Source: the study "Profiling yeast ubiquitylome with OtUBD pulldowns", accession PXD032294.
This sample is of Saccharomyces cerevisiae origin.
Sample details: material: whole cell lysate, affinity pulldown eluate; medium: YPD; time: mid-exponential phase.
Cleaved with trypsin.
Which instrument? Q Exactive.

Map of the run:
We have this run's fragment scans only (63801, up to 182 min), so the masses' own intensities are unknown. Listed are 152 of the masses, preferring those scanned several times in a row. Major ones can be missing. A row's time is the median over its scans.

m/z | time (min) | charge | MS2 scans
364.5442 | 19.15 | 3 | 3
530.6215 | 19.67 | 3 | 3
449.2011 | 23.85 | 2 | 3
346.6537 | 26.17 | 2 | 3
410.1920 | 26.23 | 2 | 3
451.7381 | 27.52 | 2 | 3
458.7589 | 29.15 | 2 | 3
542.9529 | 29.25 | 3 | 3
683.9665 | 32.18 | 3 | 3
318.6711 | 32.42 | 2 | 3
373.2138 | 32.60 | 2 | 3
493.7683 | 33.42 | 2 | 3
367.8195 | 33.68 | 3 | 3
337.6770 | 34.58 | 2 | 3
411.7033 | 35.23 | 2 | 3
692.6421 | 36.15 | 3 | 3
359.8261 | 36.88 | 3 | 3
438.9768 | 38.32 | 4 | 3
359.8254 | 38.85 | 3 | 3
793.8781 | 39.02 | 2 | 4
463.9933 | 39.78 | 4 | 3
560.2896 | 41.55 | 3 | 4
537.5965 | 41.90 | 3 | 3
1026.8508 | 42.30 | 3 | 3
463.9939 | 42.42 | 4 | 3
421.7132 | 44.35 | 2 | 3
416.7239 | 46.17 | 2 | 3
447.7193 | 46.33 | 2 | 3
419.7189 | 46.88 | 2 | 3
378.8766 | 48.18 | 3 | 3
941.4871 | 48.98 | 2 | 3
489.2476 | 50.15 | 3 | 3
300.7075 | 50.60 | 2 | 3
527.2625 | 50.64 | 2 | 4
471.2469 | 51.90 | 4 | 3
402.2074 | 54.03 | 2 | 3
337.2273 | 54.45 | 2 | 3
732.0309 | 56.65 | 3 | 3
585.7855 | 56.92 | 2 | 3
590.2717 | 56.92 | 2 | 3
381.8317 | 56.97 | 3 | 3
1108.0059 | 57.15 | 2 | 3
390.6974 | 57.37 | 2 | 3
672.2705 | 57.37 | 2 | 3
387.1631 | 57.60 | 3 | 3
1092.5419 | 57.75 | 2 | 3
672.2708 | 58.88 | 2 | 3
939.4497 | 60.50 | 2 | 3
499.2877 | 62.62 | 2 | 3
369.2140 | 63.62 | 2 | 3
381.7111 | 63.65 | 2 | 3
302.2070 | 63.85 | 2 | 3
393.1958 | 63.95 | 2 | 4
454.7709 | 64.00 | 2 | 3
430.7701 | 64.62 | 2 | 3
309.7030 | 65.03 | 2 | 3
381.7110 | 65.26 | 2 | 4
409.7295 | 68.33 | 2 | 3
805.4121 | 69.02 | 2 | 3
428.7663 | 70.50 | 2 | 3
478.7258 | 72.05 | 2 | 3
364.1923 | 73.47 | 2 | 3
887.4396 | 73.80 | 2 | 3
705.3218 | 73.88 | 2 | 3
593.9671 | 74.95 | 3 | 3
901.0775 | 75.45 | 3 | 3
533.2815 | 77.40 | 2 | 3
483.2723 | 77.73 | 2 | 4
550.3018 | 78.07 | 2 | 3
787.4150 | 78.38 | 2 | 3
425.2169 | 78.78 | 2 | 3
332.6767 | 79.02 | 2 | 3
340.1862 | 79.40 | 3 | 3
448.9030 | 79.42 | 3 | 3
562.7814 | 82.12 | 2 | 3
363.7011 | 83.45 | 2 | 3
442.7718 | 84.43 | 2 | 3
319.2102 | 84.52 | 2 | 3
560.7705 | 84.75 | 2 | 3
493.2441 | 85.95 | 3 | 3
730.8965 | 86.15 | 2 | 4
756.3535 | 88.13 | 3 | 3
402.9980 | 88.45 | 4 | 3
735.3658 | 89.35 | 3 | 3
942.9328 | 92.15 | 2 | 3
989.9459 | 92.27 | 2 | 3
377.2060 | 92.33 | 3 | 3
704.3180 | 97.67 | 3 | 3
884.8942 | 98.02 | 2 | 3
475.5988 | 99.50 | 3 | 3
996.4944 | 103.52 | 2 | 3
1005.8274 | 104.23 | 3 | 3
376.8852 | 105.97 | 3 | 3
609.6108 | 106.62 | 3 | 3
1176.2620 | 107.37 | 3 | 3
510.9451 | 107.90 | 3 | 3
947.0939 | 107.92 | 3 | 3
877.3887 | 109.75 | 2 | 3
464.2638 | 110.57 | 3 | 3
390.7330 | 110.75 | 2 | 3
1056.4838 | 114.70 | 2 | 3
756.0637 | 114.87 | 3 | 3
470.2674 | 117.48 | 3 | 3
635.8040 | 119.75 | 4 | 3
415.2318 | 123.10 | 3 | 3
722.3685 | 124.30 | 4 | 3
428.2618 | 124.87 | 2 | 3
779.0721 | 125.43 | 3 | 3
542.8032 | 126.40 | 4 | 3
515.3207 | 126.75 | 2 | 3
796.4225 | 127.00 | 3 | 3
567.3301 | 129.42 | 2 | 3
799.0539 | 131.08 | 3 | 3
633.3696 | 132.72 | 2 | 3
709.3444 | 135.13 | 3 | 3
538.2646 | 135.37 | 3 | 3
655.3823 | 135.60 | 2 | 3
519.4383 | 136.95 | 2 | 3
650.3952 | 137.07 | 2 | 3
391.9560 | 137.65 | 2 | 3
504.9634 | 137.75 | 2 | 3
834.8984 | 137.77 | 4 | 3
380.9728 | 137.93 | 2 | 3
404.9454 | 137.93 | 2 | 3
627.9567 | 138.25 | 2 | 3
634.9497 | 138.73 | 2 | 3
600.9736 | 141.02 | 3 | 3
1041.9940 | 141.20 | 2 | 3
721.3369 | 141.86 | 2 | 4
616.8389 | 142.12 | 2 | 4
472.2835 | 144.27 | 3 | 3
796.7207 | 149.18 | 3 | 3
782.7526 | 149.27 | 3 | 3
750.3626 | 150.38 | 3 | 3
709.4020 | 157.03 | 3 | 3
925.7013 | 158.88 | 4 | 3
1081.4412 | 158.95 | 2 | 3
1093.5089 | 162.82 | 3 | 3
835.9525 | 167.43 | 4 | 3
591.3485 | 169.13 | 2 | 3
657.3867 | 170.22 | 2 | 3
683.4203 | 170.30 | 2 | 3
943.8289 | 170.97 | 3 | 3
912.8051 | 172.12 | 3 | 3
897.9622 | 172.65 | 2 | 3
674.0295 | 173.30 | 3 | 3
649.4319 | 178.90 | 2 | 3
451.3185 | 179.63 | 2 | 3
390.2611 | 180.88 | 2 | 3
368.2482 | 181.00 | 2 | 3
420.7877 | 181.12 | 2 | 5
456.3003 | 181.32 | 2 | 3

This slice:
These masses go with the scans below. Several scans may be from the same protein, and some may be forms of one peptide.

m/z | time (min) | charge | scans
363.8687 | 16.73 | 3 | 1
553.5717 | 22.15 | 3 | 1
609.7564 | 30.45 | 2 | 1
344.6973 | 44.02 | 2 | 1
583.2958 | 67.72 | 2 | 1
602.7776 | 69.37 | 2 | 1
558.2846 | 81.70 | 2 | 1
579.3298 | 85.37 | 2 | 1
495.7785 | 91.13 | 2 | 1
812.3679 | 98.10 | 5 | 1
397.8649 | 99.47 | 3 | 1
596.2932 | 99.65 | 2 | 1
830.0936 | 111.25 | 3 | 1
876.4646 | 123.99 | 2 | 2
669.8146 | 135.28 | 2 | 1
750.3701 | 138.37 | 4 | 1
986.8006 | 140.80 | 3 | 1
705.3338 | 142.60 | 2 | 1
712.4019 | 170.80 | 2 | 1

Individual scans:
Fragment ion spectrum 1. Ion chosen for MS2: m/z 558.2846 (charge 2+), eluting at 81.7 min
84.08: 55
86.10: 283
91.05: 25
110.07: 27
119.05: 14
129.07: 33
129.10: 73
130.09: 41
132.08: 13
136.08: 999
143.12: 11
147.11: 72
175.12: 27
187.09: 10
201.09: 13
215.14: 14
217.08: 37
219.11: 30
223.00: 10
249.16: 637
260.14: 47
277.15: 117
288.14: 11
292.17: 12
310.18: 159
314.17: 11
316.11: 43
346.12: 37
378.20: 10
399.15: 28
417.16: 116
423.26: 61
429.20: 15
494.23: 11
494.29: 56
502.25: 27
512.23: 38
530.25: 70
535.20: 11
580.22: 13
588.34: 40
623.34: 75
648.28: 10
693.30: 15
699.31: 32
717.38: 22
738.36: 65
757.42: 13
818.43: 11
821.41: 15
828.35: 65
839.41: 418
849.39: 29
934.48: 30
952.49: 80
Proposed sequence: YLTDEALYK (prob. 99%)
From: PH domain-containing protein YHR131C (YHR131C, P38835)
Annotated peaks:
136.08  Imm-Y
249.16  a2
839.41  y7
86.10  Imm-L/I
310.18  y2
277.15  b2
417.16  int. TDEA
952.49  y8
623.34  y5
129.10  y1-H2O
147.11  y1
738.36  y6
423.26  y3
494.29  y4
84.08  Imm-K-NH3
316.11  int. DEA
130.09  y1-NH3
217.08  int. TD
346.12  int. TDE
429.20  int. DEAL
693.30  b6
821.41  y7-H2O
215.14  int. LT
201.09  int. EA
292.17  y2-H2O
314.17  int. EAL
378.20  b3

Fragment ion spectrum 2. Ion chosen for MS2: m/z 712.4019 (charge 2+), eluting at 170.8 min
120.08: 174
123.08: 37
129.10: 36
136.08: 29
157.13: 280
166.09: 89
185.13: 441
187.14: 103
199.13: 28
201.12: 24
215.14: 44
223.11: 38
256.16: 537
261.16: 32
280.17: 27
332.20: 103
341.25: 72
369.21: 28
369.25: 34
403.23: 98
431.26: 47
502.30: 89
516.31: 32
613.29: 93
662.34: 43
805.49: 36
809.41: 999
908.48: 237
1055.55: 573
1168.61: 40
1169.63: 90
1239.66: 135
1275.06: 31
Proposed sequence: no reliable match

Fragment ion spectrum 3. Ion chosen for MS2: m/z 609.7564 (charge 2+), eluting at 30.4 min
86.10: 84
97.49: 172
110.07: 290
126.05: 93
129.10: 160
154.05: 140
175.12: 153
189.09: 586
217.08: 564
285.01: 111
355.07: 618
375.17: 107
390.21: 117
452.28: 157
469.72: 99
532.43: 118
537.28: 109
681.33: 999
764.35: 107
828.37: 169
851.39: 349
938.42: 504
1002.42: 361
Proposed sequence: SESSM(ox)GSFSQR (prob. 99%)
From: PH domain-containing protein YHR131C (YHR131C, P38835)
Annotated peaks:
681.33  y6
189.09  a2
217.08  b2
1002.42  y9
851.39  y8-CH4SO
828.37  y7
175.12  y1
390.21  y3
537.28  y4

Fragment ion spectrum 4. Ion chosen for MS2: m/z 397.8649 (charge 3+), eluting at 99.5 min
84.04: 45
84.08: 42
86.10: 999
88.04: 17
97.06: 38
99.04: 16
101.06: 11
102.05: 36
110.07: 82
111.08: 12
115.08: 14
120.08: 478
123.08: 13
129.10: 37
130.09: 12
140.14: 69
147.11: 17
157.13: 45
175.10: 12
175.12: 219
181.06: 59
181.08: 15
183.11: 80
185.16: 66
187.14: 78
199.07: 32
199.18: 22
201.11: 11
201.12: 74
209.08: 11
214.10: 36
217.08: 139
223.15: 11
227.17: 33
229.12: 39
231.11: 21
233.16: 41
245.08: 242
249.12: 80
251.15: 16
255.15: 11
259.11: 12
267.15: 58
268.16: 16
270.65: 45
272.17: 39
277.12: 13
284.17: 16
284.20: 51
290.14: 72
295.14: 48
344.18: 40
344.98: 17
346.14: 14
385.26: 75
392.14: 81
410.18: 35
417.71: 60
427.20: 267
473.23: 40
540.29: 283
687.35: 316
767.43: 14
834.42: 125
Proposed sequence: LDEFFLHDR (prob. 99%)
From: Cytosolic neutral trehalase (NTH1, P32356)
Annotated peaks:
86.10  Imm-L/I
120.08  Imm-F
687.35  y5
540.29  y4
427.20  y3
245.08  int. DE
175.12  y1
217.08  int. DE-CO
834.42  y6
110.07  Imm-H
392.14  int. DEF
249.12  int. EF-CO
201.12  a2
290.14  y2
417.71  y6 2+
267.15  int. FF-CO
295.14  int. FF
84.04  Imm-E-H2O
270.65  y4 2+
344.18  y5 2+
473.23  y7-H2O 2+
229.12  b2
102.05  Imm-E
214.10  y3 2+
410.18  y3-NH3
88.04  Imm-D
251.15  int. LH
277.12  int. EF
259.11  int. EF-H2O
223.15  int. LH-CO

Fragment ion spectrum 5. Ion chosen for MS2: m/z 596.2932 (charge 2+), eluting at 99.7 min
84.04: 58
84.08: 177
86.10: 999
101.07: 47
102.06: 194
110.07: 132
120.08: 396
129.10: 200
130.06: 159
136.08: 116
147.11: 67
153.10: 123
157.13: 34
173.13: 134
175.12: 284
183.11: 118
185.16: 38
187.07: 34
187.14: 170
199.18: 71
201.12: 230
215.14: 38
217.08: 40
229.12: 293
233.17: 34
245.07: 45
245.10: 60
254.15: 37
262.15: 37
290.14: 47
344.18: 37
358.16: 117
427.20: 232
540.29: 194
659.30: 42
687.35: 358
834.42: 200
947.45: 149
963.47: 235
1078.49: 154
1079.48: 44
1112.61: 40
Same neutral mass as scan 4, at another charge and at about the same time. Shared peaks include that scan's b2, y1, y2, y3, y4, y5, y5 2+ and y6.
Proposed sequence: LDEFFLHDR (prob. 99%)
From: Cytosolic neutral trehalase (NTH1, P32356)
Annotated peaks:
86.10  Imm-L/I
120.08  Imm-F
687.35  y5
229.12  b2
175.12  y1
963.47  y7
427.20  y3
201.12  a2
834.42  y6
102.06  Imm-E
540.29  y4
1078.49  y8
110.07  Imm-H
358.16  b3
84.04  Imm-E-H2O
290.14  y2
245.07  int. DE
217.08  int. DE-CO
344.18  y5 2+

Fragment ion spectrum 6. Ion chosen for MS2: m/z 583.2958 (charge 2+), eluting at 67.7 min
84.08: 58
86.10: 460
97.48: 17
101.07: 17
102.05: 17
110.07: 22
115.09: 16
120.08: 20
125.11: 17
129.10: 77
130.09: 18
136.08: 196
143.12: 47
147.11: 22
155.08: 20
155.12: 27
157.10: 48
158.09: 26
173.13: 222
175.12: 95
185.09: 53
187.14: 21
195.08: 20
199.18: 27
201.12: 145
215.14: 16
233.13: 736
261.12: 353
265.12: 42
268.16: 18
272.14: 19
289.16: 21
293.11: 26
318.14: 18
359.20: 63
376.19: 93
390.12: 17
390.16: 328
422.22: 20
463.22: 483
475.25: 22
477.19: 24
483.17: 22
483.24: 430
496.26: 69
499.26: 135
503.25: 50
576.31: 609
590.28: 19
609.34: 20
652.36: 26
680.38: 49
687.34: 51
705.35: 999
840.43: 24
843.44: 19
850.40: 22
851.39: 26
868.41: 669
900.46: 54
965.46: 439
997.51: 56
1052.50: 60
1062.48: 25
Proposed sequence: LSPYEISSNR (prob. 99%)
From: PH domain-containing protein YHR131C (YHR131C, P38835)
Annotated peaks:
705.35  y6
233.13  int. PY-CO
868.41  y7
576.31  y5
463.22  y4
86.10  Imm-L/I
965.46  y8
483.24  y8 2+
261.12  int. PY
390.16  int. PYE
173.13  a2
136.08  Imm-Y
201.12  b2
175.12  y1
376.19  y3
1052.50  y9
185.09  int. SP
687.34  y6-H2O
503.25  int. PYEI
157.10  int. SP-CO
265.12  int. YE-CO
158.09  y1-NH3
293.11  int. YE
851.39  y7-NH3
477.19  int. SPYE
850.40  y7-H2O
289.16  y2
590.28  b5
272.14  y2-NH3
102.05  Imm-E

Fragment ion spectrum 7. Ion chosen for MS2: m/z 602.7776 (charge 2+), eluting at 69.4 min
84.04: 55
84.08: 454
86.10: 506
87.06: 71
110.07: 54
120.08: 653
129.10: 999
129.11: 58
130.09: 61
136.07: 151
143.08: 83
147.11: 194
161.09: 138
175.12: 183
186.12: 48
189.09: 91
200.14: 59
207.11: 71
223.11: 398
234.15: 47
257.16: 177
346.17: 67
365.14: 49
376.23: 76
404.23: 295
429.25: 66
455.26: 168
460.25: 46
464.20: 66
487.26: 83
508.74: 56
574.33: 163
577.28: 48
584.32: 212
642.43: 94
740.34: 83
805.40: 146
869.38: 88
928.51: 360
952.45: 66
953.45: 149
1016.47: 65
Proposed sequence: SYNVYIDDSK at M+1 (prob. 90%)
From: Bud site selection protein 9 (BUD9, P53226)
Annotated peaks:
129.10  y1-H2O
86.10  Imm-L/I
84.08  Imm-K-NH3
223.11  a2
147.11  y1
136.07  Imm-Y
953.45  y8
740.34  y6
87.06  Imm-N
464.20  y4
130.09  y1-NH3
365.14  b3
577.28  y5
234.15  y2

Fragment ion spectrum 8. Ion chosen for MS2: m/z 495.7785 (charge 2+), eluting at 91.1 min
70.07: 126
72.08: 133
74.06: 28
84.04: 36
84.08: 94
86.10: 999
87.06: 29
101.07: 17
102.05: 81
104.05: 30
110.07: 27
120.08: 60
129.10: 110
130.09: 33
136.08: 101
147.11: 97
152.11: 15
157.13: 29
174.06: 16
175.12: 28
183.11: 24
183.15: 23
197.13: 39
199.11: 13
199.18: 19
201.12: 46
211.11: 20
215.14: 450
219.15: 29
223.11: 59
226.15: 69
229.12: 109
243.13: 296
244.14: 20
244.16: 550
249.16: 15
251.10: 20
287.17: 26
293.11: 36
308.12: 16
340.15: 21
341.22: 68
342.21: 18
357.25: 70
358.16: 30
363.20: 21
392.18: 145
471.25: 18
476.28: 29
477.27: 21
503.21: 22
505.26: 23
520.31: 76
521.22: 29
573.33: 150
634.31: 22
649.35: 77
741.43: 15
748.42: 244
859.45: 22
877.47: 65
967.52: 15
Proposed sequence: LEVEYLPK (prob. 99%)
From: Cytosolic neutral trehalase (NTH1, P32356) (or a close relative)
Annotated peaks:
86.10  Imm-L/I
244.16  y2
215.14  a2
243.13  b2
748.42  y6
392.18  int. VEY
72.08  Imm-V
70.07  Imm-P
129.10  y1-H2O
229.12  int. EV
136.08  Imm-Y
147.11  y1
84.08  Imm-K-NH3
102.05  Imm-E
649.35  y5
520.31  y4
357.25  y3
226.15  y2-H2O
877.47  y7
201.12  int. EV-CO
293.11  int. EY
84.04  Imm-E-H2O
130.09  y1-NH3
358.16  int. EVE
521.22  int. EVEY
505.26  int. VEYL
859.45  y7-H2O
634.31  b5
340.15  int. EVE-H2O
211.11  int. EV-H2O
342.21  b3

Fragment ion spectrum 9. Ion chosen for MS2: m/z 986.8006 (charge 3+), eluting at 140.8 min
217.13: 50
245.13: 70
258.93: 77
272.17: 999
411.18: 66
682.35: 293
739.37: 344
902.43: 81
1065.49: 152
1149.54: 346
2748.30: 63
Proposed sequence: RLSSLSEFNDPFSNAEVYYGPPTDPR (prob. 60%); or another sequence or form (prob. 40%)
From: Cytosolic neutral trehalase (NTH1, P32356), if the peptide is right
Annotated peaks:
272.17  y2
1149.54  b10
739.37  y7
682.35  y6
1065.49  y9
902.43  y8
245.13  int. PF
411.18  int. PPTD
217.13  int. PF-CO

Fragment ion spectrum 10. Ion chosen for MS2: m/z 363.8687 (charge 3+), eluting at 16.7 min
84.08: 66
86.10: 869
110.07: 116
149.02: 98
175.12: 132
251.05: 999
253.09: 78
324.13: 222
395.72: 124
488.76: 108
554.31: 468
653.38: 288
Proposed sequence: IADHVGGHKR (prob. 99%)
From: Chromatin structure-remodeling complex protein RSC8 (RSC8, P43609)
Annotated peaks:
86.10  Imm-L/I
554.31  y5
653.38  y6
324.13  int. ADH
175.12  y1
395.72  y7 2+
110.07  Imm-H
488.76  y9 2+
253.09  int. DH
84.08  Imm-K-NH3

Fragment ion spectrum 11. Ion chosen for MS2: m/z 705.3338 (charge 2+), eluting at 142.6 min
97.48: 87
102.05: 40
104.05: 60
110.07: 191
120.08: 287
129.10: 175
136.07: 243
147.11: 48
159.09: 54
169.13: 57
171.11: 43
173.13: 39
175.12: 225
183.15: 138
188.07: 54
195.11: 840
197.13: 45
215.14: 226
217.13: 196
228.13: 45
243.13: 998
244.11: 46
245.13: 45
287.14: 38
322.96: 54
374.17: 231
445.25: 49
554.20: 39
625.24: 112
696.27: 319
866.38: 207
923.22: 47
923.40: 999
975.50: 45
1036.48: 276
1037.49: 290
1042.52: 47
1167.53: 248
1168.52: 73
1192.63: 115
Proposed sequence: LEMLGGLAAC(mmts)TER (prob. 99%)
From: Cytosolic neutral trehalase (NTH1, P32356)
Annotated peaks:
923.40  y9
243.13  b2
696.27  y6
1037.49  y10 13C
1036.48  y10
1167.53  y11
374.17  b3
215.14  a2
175.12  y1
866.38  y8
217.13  int. ML-CO
625.24  y5
104.05  Imm-M
228.13  int. LGG
245.13  int. ML
171.11  int. LG
102.05  Imm-E
554.20  y4
287.14  y2-NH3

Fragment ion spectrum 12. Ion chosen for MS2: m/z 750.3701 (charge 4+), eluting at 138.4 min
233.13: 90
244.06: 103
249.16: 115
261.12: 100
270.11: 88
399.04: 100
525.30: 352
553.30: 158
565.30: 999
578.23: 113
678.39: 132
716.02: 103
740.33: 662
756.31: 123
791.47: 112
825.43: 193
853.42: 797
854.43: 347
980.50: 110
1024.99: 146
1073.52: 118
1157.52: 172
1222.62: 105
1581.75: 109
Proposed sequence: YHPN(deam)GLGIPPETESDHFDTVLLPYASK (prob. 60%); or another sequence or form (prob. 40%)
From: Cytosolic neutral trehalase (NTH1, P32356), if the peptide is right
Annotated peaks:
565.30  y5
853.42  b8
740.33  b7
825.43  a8
553.30  int. PN(deam)GLGI
1024.99  y18 2+
678.39  y6
1073.52  y19 2+
791.47  y7
716.02  y19 3+
261.12  int. PY
233.13  int. PY-CO
270.11  int. PN(deam)G

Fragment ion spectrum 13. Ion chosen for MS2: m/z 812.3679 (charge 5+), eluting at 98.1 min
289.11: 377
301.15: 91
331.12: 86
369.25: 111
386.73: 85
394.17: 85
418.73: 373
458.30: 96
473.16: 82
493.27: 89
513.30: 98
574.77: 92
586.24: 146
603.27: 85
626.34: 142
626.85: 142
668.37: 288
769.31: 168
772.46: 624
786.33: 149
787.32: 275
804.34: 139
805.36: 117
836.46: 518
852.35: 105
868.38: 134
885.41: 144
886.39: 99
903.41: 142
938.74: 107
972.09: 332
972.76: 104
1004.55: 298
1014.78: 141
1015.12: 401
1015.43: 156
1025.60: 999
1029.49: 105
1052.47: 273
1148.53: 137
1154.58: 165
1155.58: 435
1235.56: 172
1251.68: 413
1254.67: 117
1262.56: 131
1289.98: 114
Proposed sequence: SNSSNLNSVIETEEDDEHHESSGGDHPEPGVPVNTTIK (prob. 90%)
From: PH domain-containing protein YHR131C (YHR131C, P38835)
Annotated peaks:
1025.60  y10
772.46  y7
1251.68  y12
1015.12  y28 3+ 13C
289.11  b3
787.32  b8-NH3
1052.47  y29 3+
786.33  b8-H2O
586.24  b6-NH3
885.41  b9-H2O
903.41  b9
626.34  y12 2+
626.85  y12 2+ 13C
1014.78  y28 3+
804.34  b8
1029.49  y20 2+
852.35  b24 3+
886.39  b9-NH3
513.30  y10 2+
301.15  int. NSV
386.73  y7 2+
603.27  b6
473.16  b5-NH3

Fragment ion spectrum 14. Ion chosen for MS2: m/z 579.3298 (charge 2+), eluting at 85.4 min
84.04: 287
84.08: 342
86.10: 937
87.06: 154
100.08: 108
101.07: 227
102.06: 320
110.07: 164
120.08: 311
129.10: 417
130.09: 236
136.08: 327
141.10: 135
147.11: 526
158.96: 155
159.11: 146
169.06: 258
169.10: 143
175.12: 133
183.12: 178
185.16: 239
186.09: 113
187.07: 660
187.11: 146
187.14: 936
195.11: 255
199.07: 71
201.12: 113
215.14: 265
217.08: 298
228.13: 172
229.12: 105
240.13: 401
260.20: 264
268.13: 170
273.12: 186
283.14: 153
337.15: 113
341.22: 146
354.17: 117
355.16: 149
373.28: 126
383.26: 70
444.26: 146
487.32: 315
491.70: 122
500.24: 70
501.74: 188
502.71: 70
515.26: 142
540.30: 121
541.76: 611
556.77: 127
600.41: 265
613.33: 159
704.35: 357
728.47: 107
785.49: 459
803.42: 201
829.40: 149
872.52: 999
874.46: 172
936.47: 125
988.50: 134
Proposed sequence: EGVSGQINIIK (prob. 99%)
From: PH domain-containing protein YHR131C (YHR131C, P38835)
Annotated peaks:
872.52  y8
86.10  Imm-L/I
187.07  b2
147.11  y1
785.49  y7
129.10  y1-H2O
84.08  Imm-K-NH3
102.06  a1
487.32  y4
84.04  Imm-E-H2O
600.41  y5
260.20  y2
169.06  b2-H2O
130.09  y1-NH3
101.07  Imm-Q
273.12  int. SGQ
268.13  b3-H2O
87.06  Imm-N
355.16  b4-H2O
341.22  int. INI
373.28  y3
728.47  y6

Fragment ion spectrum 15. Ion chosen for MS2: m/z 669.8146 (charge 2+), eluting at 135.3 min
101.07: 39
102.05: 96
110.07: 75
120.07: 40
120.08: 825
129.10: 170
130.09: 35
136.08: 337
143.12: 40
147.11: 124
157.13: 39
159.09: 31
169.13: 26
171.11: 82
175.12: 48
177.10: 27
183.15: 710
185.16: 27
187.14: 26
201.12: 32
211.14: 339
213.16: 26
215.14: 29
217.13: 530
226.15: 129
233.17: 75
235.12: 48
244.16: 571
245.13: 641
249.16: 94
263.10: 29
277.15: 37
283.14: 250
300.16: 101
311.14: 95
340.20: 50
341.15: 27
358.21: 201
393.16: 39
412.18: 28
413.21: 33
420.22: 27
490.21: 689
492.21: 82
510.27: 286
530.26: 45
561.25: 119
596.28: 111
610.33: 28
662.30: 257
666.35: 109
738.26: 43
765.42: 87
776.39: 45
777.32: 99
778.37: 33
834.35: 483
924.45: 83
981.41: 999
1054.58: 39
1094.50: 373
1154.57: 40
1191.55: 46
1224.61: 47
Proposed sequence: FPIFGDTAPC(mmts)PK (prob. 99%)
From: PH domain-containing protein YHR131C (YHR131C, P38835)
Annotated peaks:
981.41  y9
120.08  Imm-F
183.15  int. PI-CO
490.21  y4
245.13  b2
244.16  y2
217.13  a2
834.35  y8
1094.50  y10
211.14  int. PI
662.30  y6
358.21  b3
129.10  y1-H2O
226.15  y2-H2O
147.11  y1
561.25  y5
596.28  y11 2+
777.32  y7
340.20  b3-H2O
1191.55  y11
530.26  int. PIFGD
393.16  y3
130.09  y1-NH3
778.37  b7

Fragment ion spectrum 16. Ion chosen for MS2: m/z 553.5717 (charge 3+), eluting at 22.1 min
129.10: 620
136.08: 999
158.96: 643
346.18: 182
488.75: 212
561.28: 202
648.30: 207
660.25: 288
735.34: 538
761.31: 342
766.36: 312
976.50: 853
Proposed sequence: RGSEDDTYSSSQGNR (prob. 90%)
From: Cytosolic neutral trehalase (NTH1, P32356)
Annotated peaks:
136.08  Imm-Y
735.34  y7
761.31  b7
660.25  b6
648.30  y6
561.28  y5
346.18  y3

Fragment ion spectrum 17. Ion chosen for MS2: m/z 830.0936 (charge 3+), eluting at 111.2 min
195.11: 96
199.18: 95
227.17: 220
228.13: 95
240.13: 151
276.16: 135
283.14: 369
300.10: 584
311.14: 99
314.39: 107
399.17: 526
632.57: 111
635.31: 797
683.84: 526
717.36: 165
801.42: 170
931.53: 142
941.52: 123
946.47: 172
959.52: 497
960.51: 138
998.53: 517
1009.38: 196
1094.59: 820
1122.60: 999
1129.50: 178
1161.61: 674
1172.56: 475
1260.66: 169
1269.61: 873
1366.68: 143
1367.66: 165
Proposed sequence: LGTRPSSLFYPPPEGTAPYQGPR (prob. 90%)
From: Bud site selection protein 9 (BUD9, P53226)
Annotated peaks:
1122.60  b10
1269.61  y12
1094.59  a10
635.31  y12 2+
683.84  y13 2+
959.52  b9
1172.56  y11
283.14  int. FY-CO
946.47  y9
717.36  y6
1366.68  y13
931.53  a9
941.52  b9-H2O
311.14  int. FY
195.11  int. PP

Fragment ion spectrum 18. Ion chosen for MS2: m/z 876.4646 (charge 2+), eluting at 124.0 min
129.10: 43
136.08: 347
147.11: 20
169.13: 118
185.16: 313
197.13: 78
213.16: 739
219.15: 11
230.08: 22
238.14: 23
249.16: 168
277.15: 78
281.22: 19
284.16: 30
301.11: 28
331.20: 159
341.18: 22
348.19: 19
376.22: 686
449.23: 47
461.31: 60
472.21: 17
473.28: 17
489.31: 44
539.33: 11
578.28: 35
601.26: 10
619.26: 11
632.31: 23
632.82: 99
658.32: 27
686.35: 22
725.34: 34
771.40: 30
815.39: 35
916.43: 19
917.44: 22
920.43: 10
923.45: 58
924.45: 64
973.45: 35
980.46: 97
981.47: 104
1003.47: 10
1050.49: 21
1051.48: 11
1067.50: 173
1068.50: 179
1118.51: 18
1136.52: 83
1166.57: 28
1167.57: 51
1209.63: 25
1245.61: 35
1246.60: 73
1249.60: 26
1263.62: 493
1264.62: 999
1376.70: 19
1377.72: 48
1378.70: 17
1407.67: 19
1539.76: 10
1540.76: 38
Proposed sequence: VIYIPVSGPTFETSNK (prob. 99%)
From: PH domain-containing protein YHR131C (YHR131C, P38835)
Annotated peaks:
213.16  b2
376.22  b3
1263.62  y12
136.08  Imm-Y
185.16  a2
1068.50  y10 13C
1067.50  y10
249.16  int. IY-CO
169.13  int. PV-CO
981.47  y9 13C
980.46  y9
277.15  int. IY
197.13  int. PV
1246.60  y12-NH3
924.45  y8 13C
461.31  a4
923.45  y8
449.23  y4
489.31  b4
129.10  y1-H2O
1245.61  y12-H2O
578.28  y5
725.34  y6
284.16  int. PVS
1166.57  y11
632.31  y12 2+
341.18  int. PVSG
147.11  y1
348.19  y3
1376.70  y13
473.28  int. YIPV
1539.76  y14

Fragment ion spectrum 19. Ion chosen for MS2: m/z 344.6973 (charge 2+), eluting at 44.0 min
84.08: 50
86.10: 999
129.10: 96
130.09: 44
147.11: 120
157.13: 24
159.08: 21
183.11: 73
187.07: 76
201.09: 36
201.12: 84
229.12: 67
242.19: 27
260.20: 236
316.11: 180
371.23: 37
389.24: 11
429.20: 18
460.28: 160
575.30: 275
Proposed sequence: unassigned

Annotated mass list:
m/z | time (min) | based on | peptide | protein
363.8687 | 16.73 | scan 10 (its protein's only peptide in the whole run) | IADHVGGHKR | RSC8 (rests on one peptide)
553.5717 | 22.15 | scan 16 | RGSEDDTYSSSQGNR | NTH1
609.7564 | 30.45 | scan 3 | SESSM(ox)GSFSQR | YHR131C
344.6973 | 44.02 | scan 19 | not assigned | -
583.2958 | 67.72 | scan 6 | LSPYEISSNR | YHR131C
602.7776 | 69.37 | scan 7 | SYNVYIDDSK at M+1 | BUD9
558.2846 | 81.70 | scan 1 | YLTDEALYK | YHR131C
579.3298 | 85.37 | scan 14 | EGVSGQINIIK | YHR131C
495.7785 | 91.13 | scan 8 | LEVEYLPK | NTH1 (or a close relative)
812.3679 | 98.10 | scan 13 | SNSSNLNSVIETEEDDEHHESSGGDHPEPGVPVNTTIK | YHR131C
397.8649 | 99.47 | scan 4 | LDEFFLHDR | NTH1
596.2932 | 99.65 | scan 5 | LDEFFLHDR | NTH1
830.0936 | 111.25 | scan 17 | LGTRPSSLFYPPPEGTAPYQGPR | BUD9
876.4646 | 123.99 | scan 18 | VIYIPVSGPTFETSNK | YHR131C
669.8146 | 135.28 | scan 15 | FPIFGDTAPC(mmts)PK | YHR131C
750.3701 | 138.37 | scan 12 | YHPN(deam)GLGIPPETESDHFDTVLLPYASK (uncertain) | NTH1, if the peptide is right
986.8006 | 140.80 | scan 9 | RLSSLSEFNDPFSNAEVYYGPPTDPR (uncertain) | NTH1, if the peptide is right
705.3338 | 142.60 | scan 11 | LEMLGGLAAC(mmts)TER | NTH1
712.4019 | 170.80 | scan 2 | not assigned | -

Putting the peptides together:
- Scans 1, 3, 6, 13, 14, 15 and 18: 7 peptides of PH domain-containing protein YHR131C (YHR131C, P38835). These scans cover residues 55-65, 108-119, 143-152, 243-251, 340-350, 462-499 and 737-752 of its 850 residues.
- Scans 4, 5, 8, 11 and 16: 4 peptides of Cytosolic neutral trehalase (NTH1, P32356). These scans cover residues 81-95, 250-257, 462-470 and 598-610 of its 751 residues. 1 of the peptides could also come from a close relative. Scans 9 and 12 may belong here too.
- Scans 7 and 17: 2 peptides of Bud site selection protein 9 (BUD9, P53226). These scans cover residues 64-73 and 193-215 of its 547 residues.